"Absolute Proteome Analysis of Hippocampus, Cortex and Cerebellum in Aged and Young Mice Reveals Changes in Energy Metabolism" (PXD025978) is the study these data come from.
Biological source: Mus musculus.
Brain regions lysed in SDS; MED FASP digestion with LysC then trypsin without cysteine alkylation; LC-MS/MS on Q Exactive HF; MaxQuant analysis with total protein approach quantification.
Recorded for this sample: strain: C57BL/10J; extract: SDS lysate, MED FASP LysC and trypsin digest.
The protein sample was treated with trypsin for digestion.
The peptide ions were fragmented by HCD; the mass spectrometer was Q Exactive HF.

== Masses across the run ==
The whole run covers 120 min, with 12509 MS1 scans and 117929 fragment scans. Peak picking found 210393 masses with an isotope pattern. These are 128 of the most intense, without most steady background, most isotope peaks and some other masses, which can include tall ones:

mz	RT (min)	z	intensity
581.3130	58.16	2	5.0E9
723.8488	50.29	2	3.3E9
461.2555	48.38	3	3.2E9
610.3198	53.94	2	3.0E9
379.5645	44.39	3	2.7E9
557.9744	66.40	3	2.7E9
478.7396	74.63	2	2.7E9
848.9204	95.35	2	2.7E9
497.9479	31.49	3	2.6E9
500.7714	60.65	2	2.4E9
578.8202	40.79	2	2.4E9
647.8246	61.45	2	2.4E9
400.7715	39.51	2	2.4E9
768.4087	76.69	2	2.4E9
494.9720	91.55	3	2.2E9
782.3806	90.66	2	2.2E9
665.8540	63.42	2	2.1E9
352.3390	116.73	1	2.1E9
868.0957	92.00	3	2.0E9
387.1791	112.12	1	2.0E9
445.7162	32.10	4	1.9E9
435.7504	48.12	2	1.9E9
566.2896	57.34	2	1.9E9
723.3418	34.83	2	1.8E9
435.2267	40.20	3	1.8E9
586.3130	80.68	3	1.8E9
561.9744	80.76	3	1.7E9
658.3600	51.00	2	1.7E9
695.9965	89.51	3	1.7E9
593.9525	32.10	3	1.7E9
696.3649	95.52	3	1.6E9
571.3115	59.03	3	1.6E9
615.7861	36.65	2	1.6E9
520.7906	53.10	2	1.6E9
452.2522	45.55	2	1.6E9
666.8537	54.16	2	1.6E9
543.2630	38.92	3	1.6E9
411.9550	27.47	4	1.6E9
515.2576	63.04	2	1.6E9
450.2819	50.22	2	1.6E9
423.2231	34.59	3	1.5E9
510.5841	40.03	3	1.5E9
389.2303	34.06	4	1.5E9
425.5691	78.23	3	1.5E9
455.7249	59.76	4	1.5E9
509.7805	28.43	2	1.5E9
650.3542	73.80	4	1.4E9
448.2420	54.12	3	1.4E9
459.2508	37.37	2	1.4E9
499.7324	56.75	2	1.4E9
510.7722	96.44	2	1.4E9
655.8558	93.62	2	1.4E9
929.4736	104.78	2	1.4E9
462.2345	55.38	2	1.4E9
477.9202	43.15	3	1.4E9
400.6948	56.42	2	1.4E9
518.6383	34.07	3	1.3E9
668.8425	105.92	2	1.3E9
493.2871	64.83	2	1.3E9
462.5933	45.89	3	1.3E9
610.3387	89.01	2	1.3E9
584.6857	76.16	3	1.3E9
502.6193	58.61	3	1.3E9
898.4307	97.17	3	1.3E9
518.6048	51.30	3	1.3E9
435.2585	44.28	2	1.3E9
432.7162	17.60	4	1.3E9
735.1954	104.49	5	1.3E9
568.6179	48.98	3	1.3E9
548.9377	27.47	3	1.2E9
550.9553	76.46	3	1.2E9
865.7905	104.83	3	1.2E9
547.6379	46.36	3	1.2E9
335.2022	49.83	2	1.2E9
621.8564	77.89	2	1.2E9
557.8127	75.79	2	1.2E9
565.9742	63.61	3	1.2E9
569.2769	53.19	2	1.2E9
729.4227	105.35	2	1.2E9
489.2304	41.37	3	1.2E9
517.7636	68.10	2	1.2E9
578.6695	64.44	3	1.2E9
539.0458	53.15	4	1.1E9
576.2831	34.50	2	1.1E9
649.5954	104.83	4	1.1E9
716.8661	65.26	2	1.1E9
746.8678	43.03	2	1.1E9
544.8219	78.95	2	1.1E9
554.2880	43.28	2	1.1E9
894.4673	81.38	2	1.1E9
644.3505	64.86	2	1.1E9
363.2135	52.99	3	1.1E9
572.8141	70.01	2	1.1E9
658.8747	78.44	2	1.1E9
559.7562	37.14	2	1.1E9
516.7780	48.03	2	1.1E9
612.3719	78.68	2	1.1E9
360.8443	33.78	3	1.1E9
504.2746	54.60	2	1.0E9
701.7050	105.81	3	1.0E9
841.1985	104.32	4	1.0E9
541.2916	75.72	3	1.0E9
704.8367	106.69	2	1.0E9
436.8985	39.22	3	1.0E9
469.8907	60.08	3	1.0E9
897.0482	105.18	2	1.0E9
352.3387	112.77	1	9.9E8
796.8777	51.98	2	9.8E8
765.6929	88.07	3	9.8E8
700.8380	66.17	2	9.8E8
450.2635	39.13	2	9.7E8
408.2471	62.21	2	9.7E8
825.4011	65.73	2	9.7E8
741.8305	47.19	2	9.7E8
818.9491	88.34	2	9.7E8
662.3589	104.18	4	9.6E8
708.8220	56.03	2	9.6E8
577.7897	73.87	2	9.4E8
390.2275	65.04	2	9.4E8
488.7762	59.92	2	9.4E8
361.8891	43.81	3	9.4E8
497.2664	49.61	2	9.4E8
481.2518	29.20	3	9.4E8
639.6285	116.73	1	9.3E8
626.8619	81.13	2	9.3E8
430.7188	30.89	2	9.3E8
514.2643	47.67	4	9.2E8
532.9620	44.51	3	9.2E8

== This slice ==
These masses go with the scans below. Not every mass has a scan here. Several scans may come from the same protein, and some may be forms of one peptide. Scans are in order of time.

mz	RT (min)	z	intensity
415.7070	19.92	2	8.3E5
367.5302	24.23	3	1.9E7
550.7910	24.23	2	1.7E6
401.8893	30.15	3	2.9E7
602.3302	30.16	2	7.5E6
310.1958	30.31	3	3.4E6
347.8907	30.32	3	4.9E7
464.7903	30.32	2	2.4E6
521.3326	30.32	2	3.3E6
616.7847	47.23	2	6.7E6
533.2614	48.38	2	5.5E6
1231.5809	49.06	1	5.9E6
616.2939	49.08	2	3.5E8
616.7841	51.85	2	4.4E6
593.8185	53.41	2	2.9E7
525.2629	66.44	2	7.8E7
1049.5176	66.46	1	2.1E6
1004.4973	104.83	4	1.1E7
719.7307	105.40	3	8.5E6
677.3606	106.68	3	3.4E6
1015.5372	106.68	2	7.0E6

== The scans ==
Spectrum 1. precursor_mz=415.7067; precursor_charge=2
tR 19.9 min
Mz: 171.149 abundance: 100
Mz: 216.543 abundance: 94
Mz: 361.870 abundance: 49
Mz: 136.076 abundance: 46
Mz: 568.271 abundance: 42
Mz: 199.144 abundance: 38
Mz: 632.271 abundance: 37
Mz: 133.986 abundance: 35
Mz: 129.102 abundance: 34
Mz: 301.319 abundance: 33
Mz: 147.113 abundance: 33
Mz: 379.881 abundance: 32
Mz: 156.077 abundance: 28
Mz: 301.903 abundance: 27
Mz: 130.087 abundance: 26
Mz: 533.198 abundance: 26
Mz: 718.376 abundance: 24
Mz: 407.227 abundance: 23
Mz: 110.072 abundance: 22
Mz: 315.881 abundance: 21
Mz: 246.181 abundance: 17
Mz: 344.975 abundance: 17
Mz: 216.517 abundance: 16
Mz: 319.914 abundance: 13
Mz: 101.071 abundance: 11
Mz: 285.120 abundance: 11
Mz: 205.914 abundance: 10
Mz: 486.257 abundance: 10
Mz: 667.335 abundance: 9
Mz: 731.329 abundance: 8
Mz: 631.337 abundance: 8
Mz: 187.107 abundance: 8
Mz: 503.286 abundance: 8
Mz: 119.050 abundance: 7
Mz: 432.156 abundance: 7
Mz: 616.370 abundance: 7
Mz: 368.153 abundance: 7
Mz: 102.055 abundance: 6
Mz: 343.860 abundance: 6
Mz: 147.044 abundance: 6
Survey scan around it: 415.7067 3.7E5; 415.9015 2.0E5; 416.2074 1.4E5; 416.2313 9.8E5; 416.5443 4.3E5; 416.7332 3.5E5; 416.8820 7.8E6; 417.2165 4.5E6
Annotated peaks:
- immonium E, 102.055
- immonium H, 110.072
- y1, 156.077
- a2, 171.149
- b2, 199.144
- y2, 285.120
- y3-CH4SO, 368.153
- y3, 432.156
- y4, 533.198
- y5-CH4SO, 568.271
- y5, 632.271
- y6, 731.329
Proposed peptide: VVVTM[Oxidation]EH
Confidence: 0.99
Next best: -

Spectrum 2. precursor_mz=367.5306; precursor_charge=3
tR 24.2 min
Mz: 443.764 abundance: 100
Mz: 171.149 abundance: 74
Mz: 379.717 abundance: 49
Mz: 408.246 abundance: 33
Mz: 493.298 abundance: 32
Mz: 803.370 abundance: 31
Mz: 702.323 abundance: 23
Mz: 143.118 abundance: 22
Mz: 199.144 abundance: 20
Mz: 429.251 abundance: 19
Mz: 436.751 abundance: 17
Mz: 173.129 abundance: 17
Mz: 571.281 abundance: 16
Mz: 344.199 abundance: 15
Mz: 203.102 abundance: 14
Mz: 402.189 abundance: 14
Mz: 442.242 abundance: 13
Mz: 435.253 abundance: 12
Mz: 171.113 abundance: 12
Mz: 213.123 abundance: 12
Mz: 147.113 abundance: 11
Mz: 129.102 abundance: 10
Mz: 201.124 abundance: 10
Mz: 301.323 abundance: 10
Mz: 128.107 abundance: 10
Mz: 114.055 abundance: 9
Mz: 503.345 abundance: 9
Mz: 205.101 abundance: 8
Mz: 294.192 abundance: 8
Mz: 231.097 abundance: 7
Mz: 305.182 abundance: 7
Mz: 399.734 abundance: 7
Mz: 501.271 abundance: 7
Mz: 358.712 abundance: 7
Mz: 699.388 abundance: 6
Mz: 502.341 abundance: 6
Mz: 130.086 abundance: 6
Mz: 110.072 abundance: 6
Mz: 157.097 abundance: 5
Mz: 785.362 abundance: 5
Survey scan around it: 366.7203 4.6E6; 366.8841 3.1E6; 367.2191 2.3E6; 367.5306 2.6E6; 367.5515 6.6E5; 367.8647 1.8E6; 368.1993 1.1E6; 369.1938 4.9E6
Relative to scan 1, this peptide measures about 270.17 Da heavier. Recurring here: scan 1's b2. Shifted by that mass: that scan's y3 to 702.323 (y6 here), y4 to 803.370 (y7 here).
Annotated peaks:
- immonium H, 110.072
- y1-H2O, 129.102
- y1-NH3, 130.086
- y1, 147.113
- a2, 171.149
- b2, 199.144
- y2-NH3, 201.124
- y3, 305.182
- y7(2+), 402.189
- y4, 442.242
- y5, 571.281
- y6, 702.323
- y7-H2O, 785.362
- y7, 803.370
Proposed peptide: VVVTMEHSAK
Confidence: 0.99
Next best: -

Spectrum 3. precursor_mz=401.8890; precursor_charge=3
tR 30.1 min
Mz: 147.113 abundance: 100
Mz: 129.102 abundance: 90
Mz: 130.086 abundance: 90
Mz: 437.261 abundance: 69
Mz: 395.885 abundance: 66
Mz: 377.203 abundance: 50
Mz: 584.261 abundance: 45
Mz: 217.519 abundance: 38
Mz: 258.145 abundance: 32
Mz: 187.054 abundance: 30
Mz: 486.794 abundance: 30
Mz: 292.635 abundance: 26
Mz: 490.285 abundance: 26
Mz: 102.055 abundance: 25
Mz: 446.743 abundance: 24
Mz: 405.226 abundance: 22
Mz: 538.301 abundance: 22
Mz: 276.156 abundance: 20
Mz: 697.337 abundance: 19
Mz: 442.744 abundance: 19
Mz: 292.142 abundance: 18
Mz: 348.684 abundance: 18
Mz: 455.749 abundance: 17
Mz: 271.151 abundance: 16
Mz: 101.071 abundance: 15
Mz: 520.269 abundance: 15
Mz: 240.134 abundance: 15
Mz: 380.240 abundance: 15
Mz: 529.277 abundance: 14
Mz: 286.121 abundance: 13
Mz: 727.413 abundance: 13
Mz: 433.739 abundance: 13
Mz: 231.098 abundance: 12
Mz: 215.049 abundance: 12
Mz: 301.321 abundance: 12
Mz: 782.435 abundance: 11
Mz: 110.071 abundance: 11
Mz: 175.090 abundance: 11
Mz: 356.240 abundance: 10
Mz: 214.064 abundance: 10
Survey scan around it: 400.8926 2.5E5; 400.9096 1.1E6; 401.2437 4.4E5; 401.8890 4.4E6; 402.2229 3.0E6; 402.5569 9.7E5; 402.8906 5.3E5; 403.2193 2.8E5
Annotated peaks:
- a1, 101.071
- immonium E, 102.055
- y1-H2O, 129.102
- y1-NH3, 130.086
- y1, 147.113
- b2-H2O, 214.064
- b2-NH3, 215.049
- int TE, 231.098
- y2-H2O, 258.145
- int NR, 271.151
- y2, 276.156
- b5-H2O(2+), 292.142
- b5-NH3(2+), 292.635
- b6-H2O(2+), 348.684
- y3, 377.203
- y6(2+), 380.240
- precursor-H2O(3+), 395.885
- b7-H2O(2+), 405.226
- y7(2+), 437.261
- b8-H2O(2+), 455.749
- y8(2+), 486.794
- y4, 490.285
- b9-H2O(2+), 520.269
- b9(2+), 529.277
- y9(2+), 538.301
- b5-NH3, 584.261
Proposed peptide: QCVNRIITEK
Confidence: 0.99
Next best: -

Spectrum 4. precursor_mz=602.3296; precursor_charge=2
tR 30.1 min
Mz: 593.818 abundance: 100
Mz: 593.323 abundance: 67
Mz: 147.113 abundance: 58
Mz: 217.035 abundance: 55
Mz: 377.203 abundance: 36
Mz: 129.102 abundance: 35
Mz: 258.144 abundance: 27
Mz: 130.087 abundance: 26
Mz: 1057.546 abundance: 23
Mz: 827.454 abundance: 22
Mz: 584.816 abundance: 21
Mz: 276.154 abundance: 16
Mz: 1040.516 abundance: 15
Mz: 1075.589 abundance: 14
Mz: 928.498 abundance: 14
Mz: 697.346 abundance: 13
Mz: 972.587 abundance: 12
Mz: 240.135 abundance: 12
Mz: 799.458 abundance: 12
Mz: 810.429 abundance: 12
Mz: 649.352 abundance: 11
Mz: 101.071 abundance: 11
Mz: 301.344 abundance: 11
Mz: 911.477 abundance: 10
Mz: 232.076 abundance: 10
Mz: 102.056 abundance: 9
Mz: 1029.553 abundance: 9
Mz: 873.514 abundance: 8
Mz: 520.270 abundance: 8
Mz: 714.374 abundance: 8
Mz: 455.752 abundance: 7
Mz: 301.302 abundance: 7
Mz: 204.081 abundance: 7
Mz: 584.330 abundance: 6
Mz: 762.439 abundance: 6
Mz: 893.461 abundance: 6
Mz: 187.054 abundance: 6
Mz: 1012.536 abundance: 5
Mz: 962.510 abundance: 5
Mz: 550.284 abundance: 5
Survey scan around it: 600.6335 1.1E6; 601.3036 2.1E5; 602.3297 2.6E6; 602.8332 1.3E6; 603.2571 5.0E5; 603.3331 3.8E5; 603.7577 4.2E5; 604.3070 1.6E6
The same neutral mass as scan 3, at another charge and at about the same time. Shared peaks include scan 3's y1, y2 and y3.
Annotated peaks:
- a1, 101.071
- immonium E, 102.056
- y1-H2O, 129.102
- y1-NH3, 130.087
- y1, 147.113
- a2, 204.081
- b2, 232.076
- y2-H2O, 258.144
- y2, 276.154
- y3, 377.203
- b8-H2O(2+), 455.752
- b9-H2O(2+), 520.270
- precursor-H2O(2+), 593.323
- precursor-NH3(2+), 593.818
- b6-NH3, 697.346
- b6, 714.374
- a7, 799.458
- b7-NH3, 810.429
- b7, 827.454
- y7, 873.514
- b8-NH3, 911.477
- b8, 928.498
- y8, 972.587
- a9, 1029.553
- b9-NH3, 1040.516
- b9, 1057.546
- y9, 1075.589
Proposed peptide: QCVNRIITEK
Confidence: 0.99
Next best: -

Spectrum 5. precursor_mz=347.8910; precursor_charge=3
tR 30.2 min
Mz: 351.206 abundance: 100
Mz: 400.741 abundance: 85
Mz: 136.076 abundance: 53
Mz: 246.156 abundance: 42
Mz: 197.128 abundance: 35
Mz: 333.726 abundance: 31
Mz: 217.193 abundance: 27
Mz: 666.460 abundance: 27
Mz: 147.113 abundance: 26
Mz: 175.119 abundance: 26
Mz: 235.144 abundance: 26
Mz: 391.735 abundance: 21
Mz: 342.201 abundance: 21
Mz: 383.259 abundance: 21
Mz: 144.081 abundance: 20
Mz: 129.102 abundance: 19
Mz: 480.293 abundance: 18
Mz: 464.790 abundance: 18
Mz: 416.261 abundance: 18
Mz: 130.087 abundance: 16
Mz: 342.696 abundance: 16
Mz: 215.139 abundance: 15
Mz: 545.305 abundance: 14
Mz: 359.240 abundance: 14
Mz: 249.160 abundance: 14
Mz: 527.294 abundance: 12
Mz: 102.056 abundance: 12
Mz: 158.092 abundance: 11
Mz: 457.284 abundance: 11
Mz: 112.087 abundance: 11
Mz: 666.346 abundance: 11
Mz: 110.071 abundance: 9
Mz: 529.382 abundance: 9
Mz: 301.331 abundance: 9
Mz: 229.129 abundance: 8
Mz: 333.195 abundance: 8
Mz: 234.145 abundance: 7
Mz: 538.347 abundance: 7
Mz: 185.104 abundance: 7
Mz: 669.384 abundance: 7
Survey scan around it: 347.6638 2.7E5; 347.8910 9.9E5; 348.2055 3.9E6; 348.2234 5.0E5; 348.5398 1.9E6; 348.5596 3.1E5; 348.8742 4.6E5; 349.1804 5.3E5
Annotated peaks:
- immonium H, 110.071
- immonium R-NH3, 112.087
- y1-H2O, 129.102
- y1-NH3, 130.087
- immonium Y, 136.076
- y1, 147.113
- a2, 249.160
- y5(2+), 333.726
- y6(2+), 383.259
- b6(2+), 391.735
- y7(2+), 464.790
- y4, 529.382
- b5, 669.384
Proposed peptide: IYVHRLIK
Confidence: 0.99
Next best: -

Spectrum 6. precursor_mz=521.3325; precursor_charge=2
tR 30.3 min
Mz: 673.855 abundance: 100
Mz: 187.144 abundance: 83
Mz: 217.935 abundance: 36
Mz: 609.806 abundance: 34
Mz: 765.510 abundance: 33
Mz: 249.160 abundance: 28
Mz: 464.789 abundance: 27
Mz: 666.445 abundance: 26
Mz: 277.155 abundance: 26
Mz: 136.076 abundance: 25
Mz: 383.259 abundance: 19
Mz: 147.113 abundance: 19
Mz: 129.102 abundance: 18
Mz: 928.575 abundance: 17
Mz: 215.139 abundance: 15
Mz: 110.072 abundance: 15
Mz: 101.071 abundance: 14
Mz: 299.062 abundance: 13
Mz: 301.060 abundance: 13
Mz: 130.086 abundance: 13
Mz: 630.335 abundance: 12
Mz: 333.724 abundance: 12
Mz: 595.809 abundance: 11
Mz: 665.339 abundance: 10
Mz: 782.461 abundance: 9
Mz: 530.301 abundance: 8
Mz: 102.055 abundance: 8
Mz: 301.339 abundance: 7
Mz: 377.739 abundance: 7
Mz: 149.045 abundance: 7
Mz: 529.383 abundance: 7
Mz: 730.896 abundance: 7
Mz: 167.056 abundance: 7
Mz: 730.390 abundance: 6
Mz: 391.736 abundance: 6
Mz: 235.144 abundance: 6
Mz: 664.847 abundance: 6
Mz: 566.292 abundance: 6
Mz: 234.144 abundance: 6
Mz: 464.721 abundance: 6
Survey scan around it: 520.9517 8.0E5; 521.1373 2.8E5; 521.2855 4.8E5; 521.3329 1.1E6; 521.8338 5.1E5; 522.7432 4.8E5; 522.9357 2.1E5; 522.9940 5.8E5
Same neutral mass as scan 5, at another charge and at about the same time. The peaks in common include that scan's b6(2+), y1, y4, y5(2+), y6(2+) and y7(2+).
Annotated peaks:
- immonium H, 110.072
- y1-H2O, 129.102
- y1-NH3, 130.086
- immonium Y, 136.076
- y1, 147.113
- a2, 249.160
- b2, 277.155
- y5(2+), 333.724
- y6(2+), 383.259
- b6(2+), 391.736
- y7(2+), 464.789
- y4, 529.383
- y5, 666.445
- y6, 765.510
- b6, 782.461
- y7, 928.575
Proposed peptide: IYVHRLIK
Confidence: 0.99
Next best: -

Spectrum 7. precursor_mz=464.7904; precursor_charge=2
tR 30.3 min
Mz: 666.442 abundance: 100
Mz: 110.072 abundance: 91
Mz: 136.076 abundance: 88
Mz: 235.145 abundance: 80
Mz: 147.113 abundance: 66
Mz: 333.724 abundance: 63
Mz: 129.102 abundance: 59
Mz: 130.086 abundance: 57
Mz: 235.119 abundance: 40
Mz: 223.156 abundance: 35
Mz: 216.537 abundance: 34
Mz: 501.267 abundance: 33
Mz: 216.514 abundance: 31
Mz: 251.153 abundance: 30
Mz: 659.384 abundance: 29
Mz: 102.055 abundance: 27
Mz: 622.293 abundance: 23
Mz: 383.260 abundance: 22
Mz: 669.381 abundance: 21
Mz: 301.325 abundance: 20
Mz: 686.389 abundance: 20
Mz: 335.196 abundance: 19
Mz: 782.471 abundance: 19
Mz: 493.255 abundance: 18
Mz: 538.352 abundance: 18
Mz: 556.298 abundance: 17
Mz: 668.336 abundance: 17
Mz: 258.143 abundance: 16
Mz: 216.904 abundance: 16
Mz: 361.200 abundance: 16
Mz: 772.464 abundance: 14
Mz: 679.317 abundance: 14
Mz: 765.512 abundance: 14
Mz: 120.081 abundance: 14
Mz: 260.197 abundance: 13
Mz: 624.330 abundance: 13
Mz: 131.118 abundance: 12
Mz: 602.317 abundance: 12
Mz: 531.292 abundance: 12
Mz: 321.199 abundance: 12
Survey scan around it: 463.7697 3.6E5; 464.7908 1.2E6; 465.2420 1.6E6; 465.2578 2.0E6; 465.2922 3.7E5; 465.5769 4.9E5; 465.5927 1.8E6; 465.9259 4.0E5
Against scan 6, this peptide measures about 113.08 Da lighter. The two peak together, so the shorter may have broken off the longer in the ion source. The peaks in common include scan 6's y1, y5, y5(2+), y6 and y6(2+). Shifted by that mass, divided by the ion's charge: scan 6's b6 to 669.381 (b5 here), b6(2+) to 335.196 (b5(2+) here).
Annotated peaks:
- immonium H, 110.072
- y1-H2O, 129.102
- y1-NH3, 130.086
- immonium Y, 136.076
- y1, 147.113
- a2, 235.145
- y2, 260.197
- y5(2+), 333.724
- b5(2+), 335.196
- y6(2+), 383.260
- b4, 556.298
- y5, 666.442
- b5, 669.381
- y6, 765.512
- b6, 782.471
Proposed peptide: YVHRLIK
Confidence: 0.95
Next best: -

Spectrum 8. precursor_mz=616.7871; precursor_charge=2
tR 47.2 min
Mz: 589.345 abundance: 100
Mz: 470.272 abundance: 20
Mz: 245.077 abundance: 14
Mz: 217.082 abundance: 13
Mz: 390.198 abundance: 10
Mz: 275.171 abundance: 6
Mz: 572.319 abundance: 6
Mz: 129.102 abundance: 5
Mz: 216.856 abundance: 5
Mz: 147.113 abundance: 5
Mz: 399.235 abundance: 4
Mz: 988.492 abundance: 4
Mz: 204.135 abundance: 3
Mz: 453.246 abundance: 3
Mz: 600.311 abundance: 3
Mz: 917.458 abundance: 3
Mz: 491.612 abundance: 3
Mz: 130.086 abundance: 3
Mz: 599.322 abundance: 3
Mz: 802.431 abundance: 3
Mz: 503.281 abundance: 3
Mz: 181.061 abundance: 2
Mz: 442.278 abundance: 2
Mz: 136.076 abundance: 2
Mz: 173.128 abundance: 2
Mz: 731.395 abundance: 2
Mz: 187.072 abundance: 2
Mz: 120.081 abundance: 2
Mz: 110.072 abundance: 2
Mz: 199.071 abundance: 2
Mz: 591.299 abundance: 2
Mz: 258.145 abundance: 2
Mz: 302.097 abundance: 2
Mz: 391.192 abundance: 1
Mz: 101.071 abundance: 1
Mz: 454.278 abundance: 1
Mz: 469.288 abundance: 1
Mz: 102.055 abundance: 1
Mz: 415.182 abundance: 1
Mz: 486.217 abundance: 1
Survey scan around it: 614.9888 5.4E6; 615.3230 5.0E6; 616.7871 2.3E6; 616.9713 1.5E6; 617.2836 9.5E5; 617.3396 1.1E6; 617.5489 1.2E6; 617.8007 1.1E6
Annotated peaks:
- immonium E, 102.055
- y1-H2O, 129.102
- y1-NH3, 130.086
- y1, 147.113
- y2, 204.135
- a2, 217.082
- b2, 245.077
- y3-NH3, 258.145
- y3, 275.171
- int DAD, 302.097
- y4, 390.198
- int DADL, 415.182
- y5, 503.281
- y7, 731.395
- y8, 802.431
- y9, 917.458
- y10, 988.492
Proposed peptide: DEADADLIN[Deamidated]AGK
Confidence: 0.99
Next best: -

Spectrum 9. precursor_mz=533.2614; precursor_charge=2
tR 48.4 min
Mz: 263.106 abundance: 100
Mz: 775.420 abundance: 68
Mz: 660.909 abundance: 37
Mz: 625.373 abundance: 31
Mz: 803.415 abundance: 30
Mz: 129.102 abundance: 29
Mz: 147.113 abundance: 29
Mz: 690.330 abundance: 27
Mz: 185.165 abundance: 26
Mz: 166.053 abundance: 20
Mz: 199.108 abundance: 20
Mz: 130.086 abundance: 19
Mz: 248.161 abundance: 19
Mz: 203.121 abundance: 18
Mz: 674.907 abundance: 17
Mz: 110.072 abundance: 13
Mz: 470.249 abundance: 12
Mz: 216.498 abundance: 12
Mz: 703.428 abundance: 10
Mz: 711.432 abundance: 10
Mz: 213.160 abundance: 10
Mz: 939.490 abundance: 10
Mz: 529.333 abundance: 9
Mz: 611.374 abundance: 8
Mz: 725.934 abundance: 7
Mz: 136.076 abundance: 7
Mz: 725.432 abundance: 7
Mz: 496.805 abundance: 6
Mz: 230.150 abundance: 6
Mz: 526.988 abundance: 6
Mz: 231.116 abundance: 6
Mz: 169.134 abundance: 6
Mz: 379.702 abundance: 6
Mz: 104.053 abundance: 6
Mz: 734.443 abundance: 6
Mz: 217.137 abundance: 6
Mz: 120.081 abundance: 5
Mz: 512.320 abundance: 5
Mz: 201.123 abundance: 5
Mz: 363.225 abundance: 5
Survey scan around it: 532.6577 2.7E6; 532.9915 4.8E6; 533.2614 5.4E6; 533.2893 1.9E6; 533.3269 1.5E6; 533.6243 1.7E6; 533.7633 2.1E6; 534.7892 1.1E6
Annotated peaks:
- immonium M, 104.053
- immonium F, 120.081
- y1, 166.053
- y2-CH4SO, 199.108
- y2, 263.106
- b6, 690.330
- a7, 775.420
- b7, 803.415
Proposed peptide: SARNFNLPM[Oxidation]
Confidence: 0.55
Next best: -

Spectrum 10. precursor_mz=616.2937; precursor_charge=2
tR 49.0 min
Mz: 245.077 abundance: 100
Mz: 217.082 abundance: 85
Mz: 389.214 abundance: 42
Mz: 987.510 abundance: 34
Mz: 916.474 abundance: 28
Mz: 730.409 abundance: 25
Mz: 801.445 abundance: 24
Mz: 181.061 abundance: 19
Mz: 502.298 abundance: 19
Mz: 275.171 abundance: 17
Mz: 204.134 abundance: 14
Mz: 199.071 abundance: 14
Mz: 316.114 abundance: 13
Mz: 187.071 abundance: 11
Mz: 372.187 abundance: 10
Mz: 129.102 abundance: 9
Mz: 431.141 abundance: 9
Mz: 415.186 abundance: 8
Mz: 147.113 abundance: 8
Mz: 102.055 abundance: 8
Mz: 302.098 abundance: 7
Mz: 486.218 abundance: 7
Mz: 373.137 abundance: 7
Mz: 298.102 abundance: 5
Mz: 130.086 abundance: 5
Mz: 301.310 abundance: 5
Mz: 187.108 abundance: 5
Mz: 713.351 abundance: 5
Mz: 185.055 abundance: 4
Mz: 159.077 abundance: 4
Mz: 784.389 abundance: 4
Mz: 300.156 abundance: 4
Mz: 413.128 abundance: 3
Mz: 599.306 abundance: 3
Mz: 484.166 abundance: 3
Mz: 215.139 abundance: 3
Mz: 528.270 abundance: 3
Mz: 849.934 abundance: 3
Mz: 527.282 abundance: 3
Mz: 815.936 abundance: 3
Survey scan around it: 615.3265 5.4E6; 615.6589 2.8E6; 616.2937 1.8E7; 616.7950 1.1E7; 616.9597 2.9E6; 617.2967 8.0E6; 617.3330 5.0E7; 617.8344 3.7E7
Relative to scan 8, the neutral mass is about 0.99 Da lighter. The peaks in common include scan 8's b2, y1, y2 and y3. Moved by the same mass: scan 8's y4 to 389.214, y5 to 502.298, y7 to 730.409, y8 to 801.445, y9 to 916.474.
Annotated peaks:
- immonium E, 102.055
- y1-H2O, 129.102
- y1-NH3, 130.086
- y1, 147.113
- int AD-CO, 159.077
- int AD, 187.071
- y2-NH3, 187.108
- y2, 204.134
- a2, 217.082
- b2, 245.077
- y3, 275.171
- b3-H2O, 298.102
- int ADL, 300.156
- int DAD, 302.098
- b3, 316.114
- y4-NH3, 372.187
- int ADAD, 373.137
- y4, 389.214
- b4-H2O, 413.128
- int DADL, 415.186
- b4, 431.141
- b5-H2O, 484.166
- y5, 502.298
- y7, 730.409
- y8, 801.445
- y9, 916.474
- y10, 987.510
Proposed peptide: DEADADLINAGK
Confidence: 0.99
Next best: -

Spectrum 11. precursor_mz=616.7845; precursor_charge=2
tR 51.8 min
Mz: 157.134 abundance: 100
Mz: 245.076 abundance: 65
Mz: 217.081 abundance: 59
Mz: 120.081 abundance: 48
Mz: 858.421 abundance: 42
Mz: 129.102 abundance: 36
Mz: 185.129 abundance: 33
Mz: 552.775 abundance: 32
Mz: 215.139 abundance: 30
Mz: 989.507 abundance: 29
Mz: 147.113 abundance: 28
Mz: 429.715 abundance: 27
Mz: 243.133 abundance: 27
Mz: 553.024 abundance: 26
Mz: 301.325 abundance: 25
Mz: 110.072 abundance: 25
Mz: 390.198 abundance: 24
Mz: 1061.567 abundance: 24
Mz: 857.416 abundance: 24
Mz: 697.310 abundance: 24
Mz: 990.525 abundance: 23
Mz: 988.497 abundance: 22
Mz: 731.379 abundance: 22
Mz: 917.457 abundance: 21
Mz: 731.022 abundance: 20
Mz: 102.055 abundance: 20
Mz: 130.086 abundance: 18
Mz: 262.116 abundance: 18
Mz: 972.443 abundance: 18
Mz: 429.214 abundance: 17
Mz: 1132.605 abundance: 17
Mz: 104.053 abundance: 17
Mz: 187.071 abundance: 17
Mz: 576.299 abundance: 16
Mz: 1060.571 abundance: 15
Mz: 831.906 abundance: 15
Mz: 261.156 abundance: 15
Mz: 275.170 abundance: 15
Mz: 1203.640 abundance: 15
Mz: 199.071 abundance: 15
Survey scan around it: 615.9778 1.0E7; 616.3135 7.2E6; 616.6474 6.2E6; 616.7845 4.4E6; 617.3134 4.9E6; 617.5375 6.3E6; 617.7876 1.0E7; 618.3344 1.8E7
Same precursor as scan 8, but 5 min later. Recurring here: that scan's b2, y1, y3, y4, y9 and y10.
Annotated peaks:
- immonium E, 102.055
- y1-H2O, 129.102
- y1-NH3, 130.086
- y1, 147.113
- a2, 217.081
- b2, 245.076
- y3, 275.170
- y4, 390.198
- y9, 917.457
- y10, 988.497
Proposed peptide: DEADADLIN[Deamidated]AGK
Confidence: 0.99
Next best: -

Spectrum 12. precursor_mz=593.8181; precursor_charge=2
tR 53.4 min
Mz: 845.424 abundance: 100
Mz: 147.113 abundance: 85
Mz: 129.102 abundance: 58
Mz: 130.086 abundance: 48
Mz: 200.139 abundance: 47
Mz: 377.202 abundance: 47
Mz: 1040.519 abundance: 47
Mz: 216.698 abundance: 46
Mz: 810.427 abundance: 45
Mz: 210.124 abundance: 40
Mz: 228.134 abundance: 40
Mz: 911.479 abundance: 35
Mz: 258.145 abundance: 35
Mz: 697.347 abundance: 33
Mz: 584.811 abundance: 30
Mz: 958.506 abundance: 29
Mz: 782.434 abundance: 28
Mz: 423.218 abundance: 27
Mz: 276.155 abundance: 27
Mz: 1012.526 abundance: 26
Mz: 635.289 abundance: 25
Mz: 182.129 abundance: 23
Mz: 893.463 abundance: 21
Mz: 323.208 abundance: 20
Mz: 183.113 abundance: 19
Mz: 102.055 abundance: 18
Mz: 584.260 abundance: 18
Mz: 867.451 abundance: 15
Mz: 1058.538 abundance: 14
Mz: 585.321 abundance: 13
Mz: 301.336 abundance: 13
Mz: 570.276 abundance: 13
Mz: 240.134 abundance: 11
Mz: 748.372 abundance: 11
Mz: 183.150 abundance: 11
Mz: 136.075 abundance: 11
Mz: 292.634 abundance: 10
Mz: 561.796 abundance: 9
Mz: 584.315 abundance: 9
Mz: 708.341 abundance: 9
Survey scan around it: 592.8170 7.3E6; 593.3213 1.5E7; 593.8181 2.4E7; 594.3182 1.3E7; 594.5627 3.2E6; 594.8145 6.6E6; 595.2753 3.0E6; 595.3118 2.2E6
Compared with scan 4, the neutral mass is about 17.02 Da lighter. Recurring here: scan 4's y1, y2 and y3. Shifted by that mass: scan 4's b6 to 697.347, b7 to 810.427, b8 to 911.479, b9 to 1040.519.
Annotated peaks:
- immonium E, 102.055
- y1-H2O, 129.102
- y1-NH3, 130.086
- y1, 147.113
- y2-H2O, 258.145
- y2, 276.155
- b5(2+), 292.634
- y3, 377.202
- b5, 584.260
- precursor-H2O(2+), 584.811
- b6, 697.347
- a7, 782.434
- b7, 810.427
- b8-H2O, 893.463
- b8, 911.479
- a9, 1012.526
- b9, 1040.519
Proposed peptide: [Gln->pyro-Glu]-QCVNRIITEK
Confidence: 0.98
Next best: -

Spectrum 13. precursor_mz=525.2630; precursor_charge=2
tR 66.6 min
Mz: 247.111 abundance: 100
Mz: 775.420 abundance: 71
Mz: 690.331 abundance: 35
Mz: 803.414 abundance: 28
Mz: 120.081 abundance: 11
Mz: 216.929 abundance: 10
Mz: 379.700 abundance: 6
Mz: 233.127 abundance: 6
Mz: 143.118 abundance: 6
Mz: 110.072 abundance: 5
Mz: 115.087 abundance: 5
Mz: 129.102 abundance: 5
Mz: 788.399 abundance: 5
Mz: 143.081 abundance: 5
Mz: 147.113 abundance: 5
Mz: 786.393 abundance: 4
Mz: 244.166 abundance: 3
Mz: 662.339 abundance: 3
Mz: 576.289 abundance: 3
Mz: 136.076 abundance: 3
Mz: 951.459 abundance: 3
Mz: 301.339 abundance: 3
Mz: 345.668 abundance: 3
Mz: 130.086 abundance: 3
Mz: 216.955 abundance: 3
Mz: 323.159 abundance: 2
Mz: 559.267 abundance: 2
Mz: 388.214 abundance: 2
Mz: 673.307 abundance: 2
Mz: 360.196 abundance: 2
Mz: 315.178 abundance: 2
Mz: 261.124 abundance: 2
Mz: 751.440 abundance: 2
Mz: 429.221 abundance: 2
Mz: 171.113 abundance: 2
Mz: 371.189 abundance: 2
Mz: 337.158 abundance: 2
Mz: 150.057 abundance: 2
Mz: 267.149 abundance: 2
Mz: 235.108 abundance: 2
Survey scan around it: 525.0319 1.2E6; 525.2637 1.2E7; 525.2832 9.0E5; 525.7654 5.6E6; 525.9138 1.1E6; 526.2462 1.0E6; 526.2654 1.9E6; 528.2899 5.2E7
Annotated peaks:
- immonium F, 120.081
- y1, 150.057
- y2, 247.111
- b3, 315.178
- b6-NH3(2+), 337.158
- b6(2+), 345.668
- y3, 360.196
- b4, 429.221
- b5-NH3, 559.267
- b5, 576.289
- a6, 662.339
- b6-NH3, 673.307
- b6, 690.331
- a7, 775.420
- b7-NH3, 786.393
- b7, 803.414
Proposed peptide: SARNFNLPM
Confidence: 0.99
Next best: -

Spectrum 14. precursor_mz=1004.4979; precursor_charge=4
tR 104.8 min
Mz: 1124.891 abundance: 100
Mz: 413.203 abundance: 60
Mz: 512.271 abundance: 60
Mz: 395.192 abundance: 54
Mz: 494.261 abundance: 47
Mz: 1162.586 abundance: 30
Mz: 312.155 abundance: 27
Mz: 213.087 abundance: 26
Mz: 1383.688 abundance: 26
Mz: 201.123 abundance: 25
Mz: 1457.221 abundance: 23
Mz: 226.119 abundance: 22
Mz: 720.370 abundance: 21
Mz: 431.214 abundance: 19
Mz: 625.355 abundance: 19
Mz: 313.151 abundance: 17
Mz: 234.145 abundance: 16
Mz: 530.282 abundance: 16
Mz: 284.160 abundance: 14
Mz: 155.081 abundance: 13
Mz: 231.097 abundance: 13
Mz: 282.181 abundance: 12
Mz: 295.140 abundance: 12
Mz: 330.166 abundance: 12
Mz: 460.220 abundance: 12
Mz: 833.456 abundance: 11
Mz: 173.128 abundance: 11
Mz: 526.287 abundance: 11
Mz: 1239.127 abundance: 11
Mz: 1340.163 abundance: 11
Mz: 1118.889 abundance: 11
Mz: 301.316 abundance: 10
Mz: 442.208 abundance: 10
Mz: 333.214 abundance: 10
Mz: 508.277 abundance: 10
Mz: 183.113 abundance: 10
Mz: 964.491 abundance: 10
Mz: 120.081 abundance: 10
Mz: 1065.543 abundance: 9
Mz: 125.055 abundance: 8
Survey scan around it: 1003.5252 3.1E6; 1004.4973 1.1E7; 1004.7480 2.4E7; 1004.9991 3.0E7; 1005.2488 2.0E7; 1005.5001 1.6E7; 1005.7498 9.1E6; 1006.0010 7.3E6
Annotated peaks:
- immonium F, 120.081
- int PG, 155.081
- int TV-CO, 173.128
- int TV-H2O, 183.113
- int TV, 201.123
- b2-H2O, 213.087
- int PGA, 226.119
- b2, 231.097
- y2, 234.145
- b3-H2O, 312.155
- int PGAS, 313.151
- b3, 330.166
- y3, 333.214
- b4-H2O, 413.203
- b4, 431.214
- int NLTM, 460.220
- b5-H2O, 512.271
- b5, 530.282
- b6-H2O, 625.355
- y7, 720.370
- y8, 833.456
- y9, 964.491
- y10, 1065.543
- y23(2+), 1239.127
- y25(2+), 1340.163
- y27(2+), 1457.221
Proposed peptide: ETVTVLPGASFFSSDESFAMIRGGHVNLTMLGAMQVSK
Confidence: 0.90
Next best: -

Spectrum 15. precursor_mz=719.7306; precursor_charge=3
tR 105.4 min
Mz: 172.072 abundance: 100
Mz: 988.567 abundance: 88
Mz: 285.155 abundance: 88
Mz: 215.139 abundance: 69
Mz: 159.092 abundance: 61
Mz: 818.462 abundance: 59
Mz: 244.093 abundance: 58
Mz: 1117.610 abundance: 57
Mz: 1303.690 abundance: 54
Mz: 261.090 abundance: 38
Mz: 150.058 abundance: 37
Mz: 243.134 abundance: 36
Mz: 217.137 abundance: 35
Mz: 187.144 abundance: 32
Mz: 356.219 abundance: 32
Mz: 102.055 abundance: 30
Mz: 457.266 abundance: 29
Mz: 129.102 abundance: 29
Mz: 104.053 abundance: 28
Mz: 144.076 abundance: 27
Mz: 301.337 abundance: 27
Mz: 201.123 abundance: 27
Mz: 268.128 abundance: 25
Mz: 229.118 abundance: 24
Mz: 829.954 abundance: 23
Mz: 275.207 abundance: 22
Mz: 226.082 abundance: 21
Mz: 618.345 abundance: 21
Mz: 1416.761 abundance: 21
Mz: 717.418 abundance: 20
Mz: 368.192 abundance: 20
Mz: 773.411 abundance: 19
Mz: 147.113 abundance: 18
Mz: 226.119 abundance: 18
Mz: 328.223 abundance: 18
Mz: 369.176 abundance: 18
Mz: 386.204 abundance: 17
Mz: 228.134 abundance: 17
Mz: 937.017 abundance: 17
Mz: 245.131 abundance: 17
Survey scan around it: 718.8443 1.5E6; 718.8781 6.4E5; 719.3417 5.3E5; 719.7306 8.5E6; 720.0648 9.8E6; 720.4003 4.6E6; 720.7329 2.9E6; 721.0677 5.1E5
Annotated peaks:
- immonium E, 102.055
- y1-H2O, 129.102
- a2, 144.076
- y1, 147.113
- immonium W, 159.092
- b2, 172.072
- int LT-CO, 187.144
- int TV, 201.123
- int LT, 215.139
- int DI, 229.118
- int IE, 243.134
- b3-NH3, 268.128
- y2, 275.207
- b3, 285.155
- int LTL, 328.223
- int LIE, 356.219
- b4-H2O, 368.192
- b4-NH3, 369.176
- b4, 386.204
- y8-H2O(2+), 457.266
- y5, 618.345
- y6, 717.418
- y13(2+), 773.411
- y7, 818.462
- y14(2+), 829.954
- y16(2+), 937.017
- y9, 988.567
- y10, 1117.610
- y11, 1303.690
- y12, 1416.761
Proposed peptide: NGLTLIELWEGLTVDDIKK
Confidence: 0.99
Next best: -

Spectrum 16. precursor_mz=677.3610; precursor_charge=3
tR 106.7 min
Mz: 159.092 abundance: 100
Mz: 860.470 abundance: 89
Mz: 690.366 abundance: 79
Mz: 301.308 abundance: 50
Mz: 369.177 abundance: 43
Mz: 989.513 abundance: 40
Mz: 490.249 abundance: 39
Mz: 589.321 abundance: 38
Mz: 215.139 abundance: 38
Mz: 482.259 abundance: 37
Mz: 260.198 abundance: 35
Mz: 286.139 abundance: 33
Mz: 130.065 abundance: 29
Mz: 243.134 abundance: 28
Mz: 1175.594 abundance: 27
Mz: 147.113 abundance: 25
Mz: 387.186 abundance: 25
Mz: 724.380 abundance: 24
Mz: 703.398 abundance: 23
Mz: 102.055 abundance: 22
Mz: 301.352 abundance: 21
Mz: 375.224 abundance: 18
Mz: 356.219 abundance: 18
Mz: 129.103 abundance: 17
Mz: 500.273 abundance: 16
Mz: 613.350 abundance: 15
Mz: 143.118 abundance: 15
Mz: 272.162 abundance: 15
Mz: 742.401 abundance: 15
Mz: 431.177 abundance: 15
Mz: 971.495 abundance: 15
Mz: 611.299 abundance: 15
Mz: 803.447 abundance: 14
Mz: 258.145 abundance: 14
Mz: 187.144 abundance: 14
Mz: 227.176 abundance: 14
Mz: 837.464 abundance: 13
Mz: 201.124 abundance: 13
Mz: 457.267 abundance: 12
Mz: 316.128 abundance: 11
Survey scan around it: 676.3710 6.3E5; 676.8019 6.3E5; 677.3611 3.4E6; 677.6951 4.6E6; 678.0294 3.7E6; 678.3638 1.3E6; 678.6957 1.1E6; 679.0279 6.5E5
Annotated peaks:
- immonium E, 102.055
- y1-H2O, 129.103
- y1, 147.113
- immonium W, 159.092
- int LT-CO, 187.144
- int TV, 201.124
- int LT, 215.139
- int LI, 227.176
- int IE, 243.134
- a3, 258.145
- y2, 260.198
- int GLT, 272.162
- b3, 286.139
- int WE, 316.128
- int LIE, 356.219
- b4-H2O, 369.177
- y3, 375.224
- b4, 387.186
- int TVDD, 431.177
- int TLIE, 457.267
- b5-H2O, 482.259
- y4, 490.249
- b5, 500.273
- y5, 589.321
- b6, 613.350
- y6, 690.366
- b7-H2O, 724.380
- b7, 742.401
- y7, 803.447
- b8-H2O, 837.464
- y8, 860.470
- y9-H2O, 971.495
- y9, 989.513
- y10, 1175.594
Proposed peptide: N[Deamidated]GLTLIELWEGLTVDDIK
Confidence: 0.99
Next best: -

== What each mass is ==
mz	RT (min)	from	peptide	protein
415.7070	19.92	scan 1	VVVTM[Oxidation]EH	Oxct1 (or a close relative)
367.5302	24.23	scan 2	VVVTMEHSAK	Oxct1
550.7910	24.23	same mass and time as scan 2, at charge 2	VVVTMEHSAK	Oxct1
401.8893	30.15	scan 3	QCVNRIITEK	Oxct1
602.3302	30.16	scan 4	QCVNRIITEK	Oxct1
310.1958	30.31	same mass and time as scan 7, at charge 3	YVHRLIK	Oxct1
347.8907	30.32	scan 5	IYVHRLIK	Oxct1
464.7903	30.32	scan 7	YVHRLIK	Oxct1
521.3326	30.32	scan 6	IYVHRLIK	Oxct1
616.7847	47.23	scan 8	DEADADLIN[Deamidated]AGK	Oxct1
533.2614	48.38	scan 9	SARNFNLPM[Oxidation] (uncertain)	Oxct1, if the peptide is right
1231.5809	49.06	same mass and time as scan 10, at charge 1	DEADADLINAGK	Oxct1
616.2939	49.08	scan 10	DEADADLINAGK	Oxct1
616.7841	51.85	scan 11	DEADADLIN[Deamidated]AGK	Oxct1
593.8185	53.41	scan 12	[Gln->pyro-Glu]-QCVNRIITEK	Oxct1
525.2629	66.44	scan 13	SARNFNLPM	Oxct1
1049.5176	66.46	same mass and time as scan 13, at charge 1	SARNFNLPM	Oxct1
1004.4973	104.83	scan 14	ETVTVLPGASFFSSDESFAMIRGGHVNLTMLGAMQVSK	Oxct1
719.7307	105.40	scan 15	NGLTLIELWEGLTVDDIKK	Oxct1
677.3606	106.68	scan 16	N[Deamidated]GLTLIELWEGLTVDDIK	Oxct1
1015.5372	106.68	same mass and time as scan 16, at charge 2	N[Deamidated]GLTLIELWEGLTVDDIK	Oxct1

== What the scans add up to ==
- Scans 1, 2, 3, 4, 5, 6, 7, 8, 10, 11, 12, 13, 14, 15 and 16: 10 peptides of Succinyl-CoA:3-ketoacid coenzyme A transferase 1, mitochondrial (Oxct1, Q9D0K2). These scans cover residues 226-234, 264-271, 357-406, 437-446, 464-473 and 482-500 of its 520 residues. 1 of the peptides could also come from a close relative. Scan 9 may belong here too.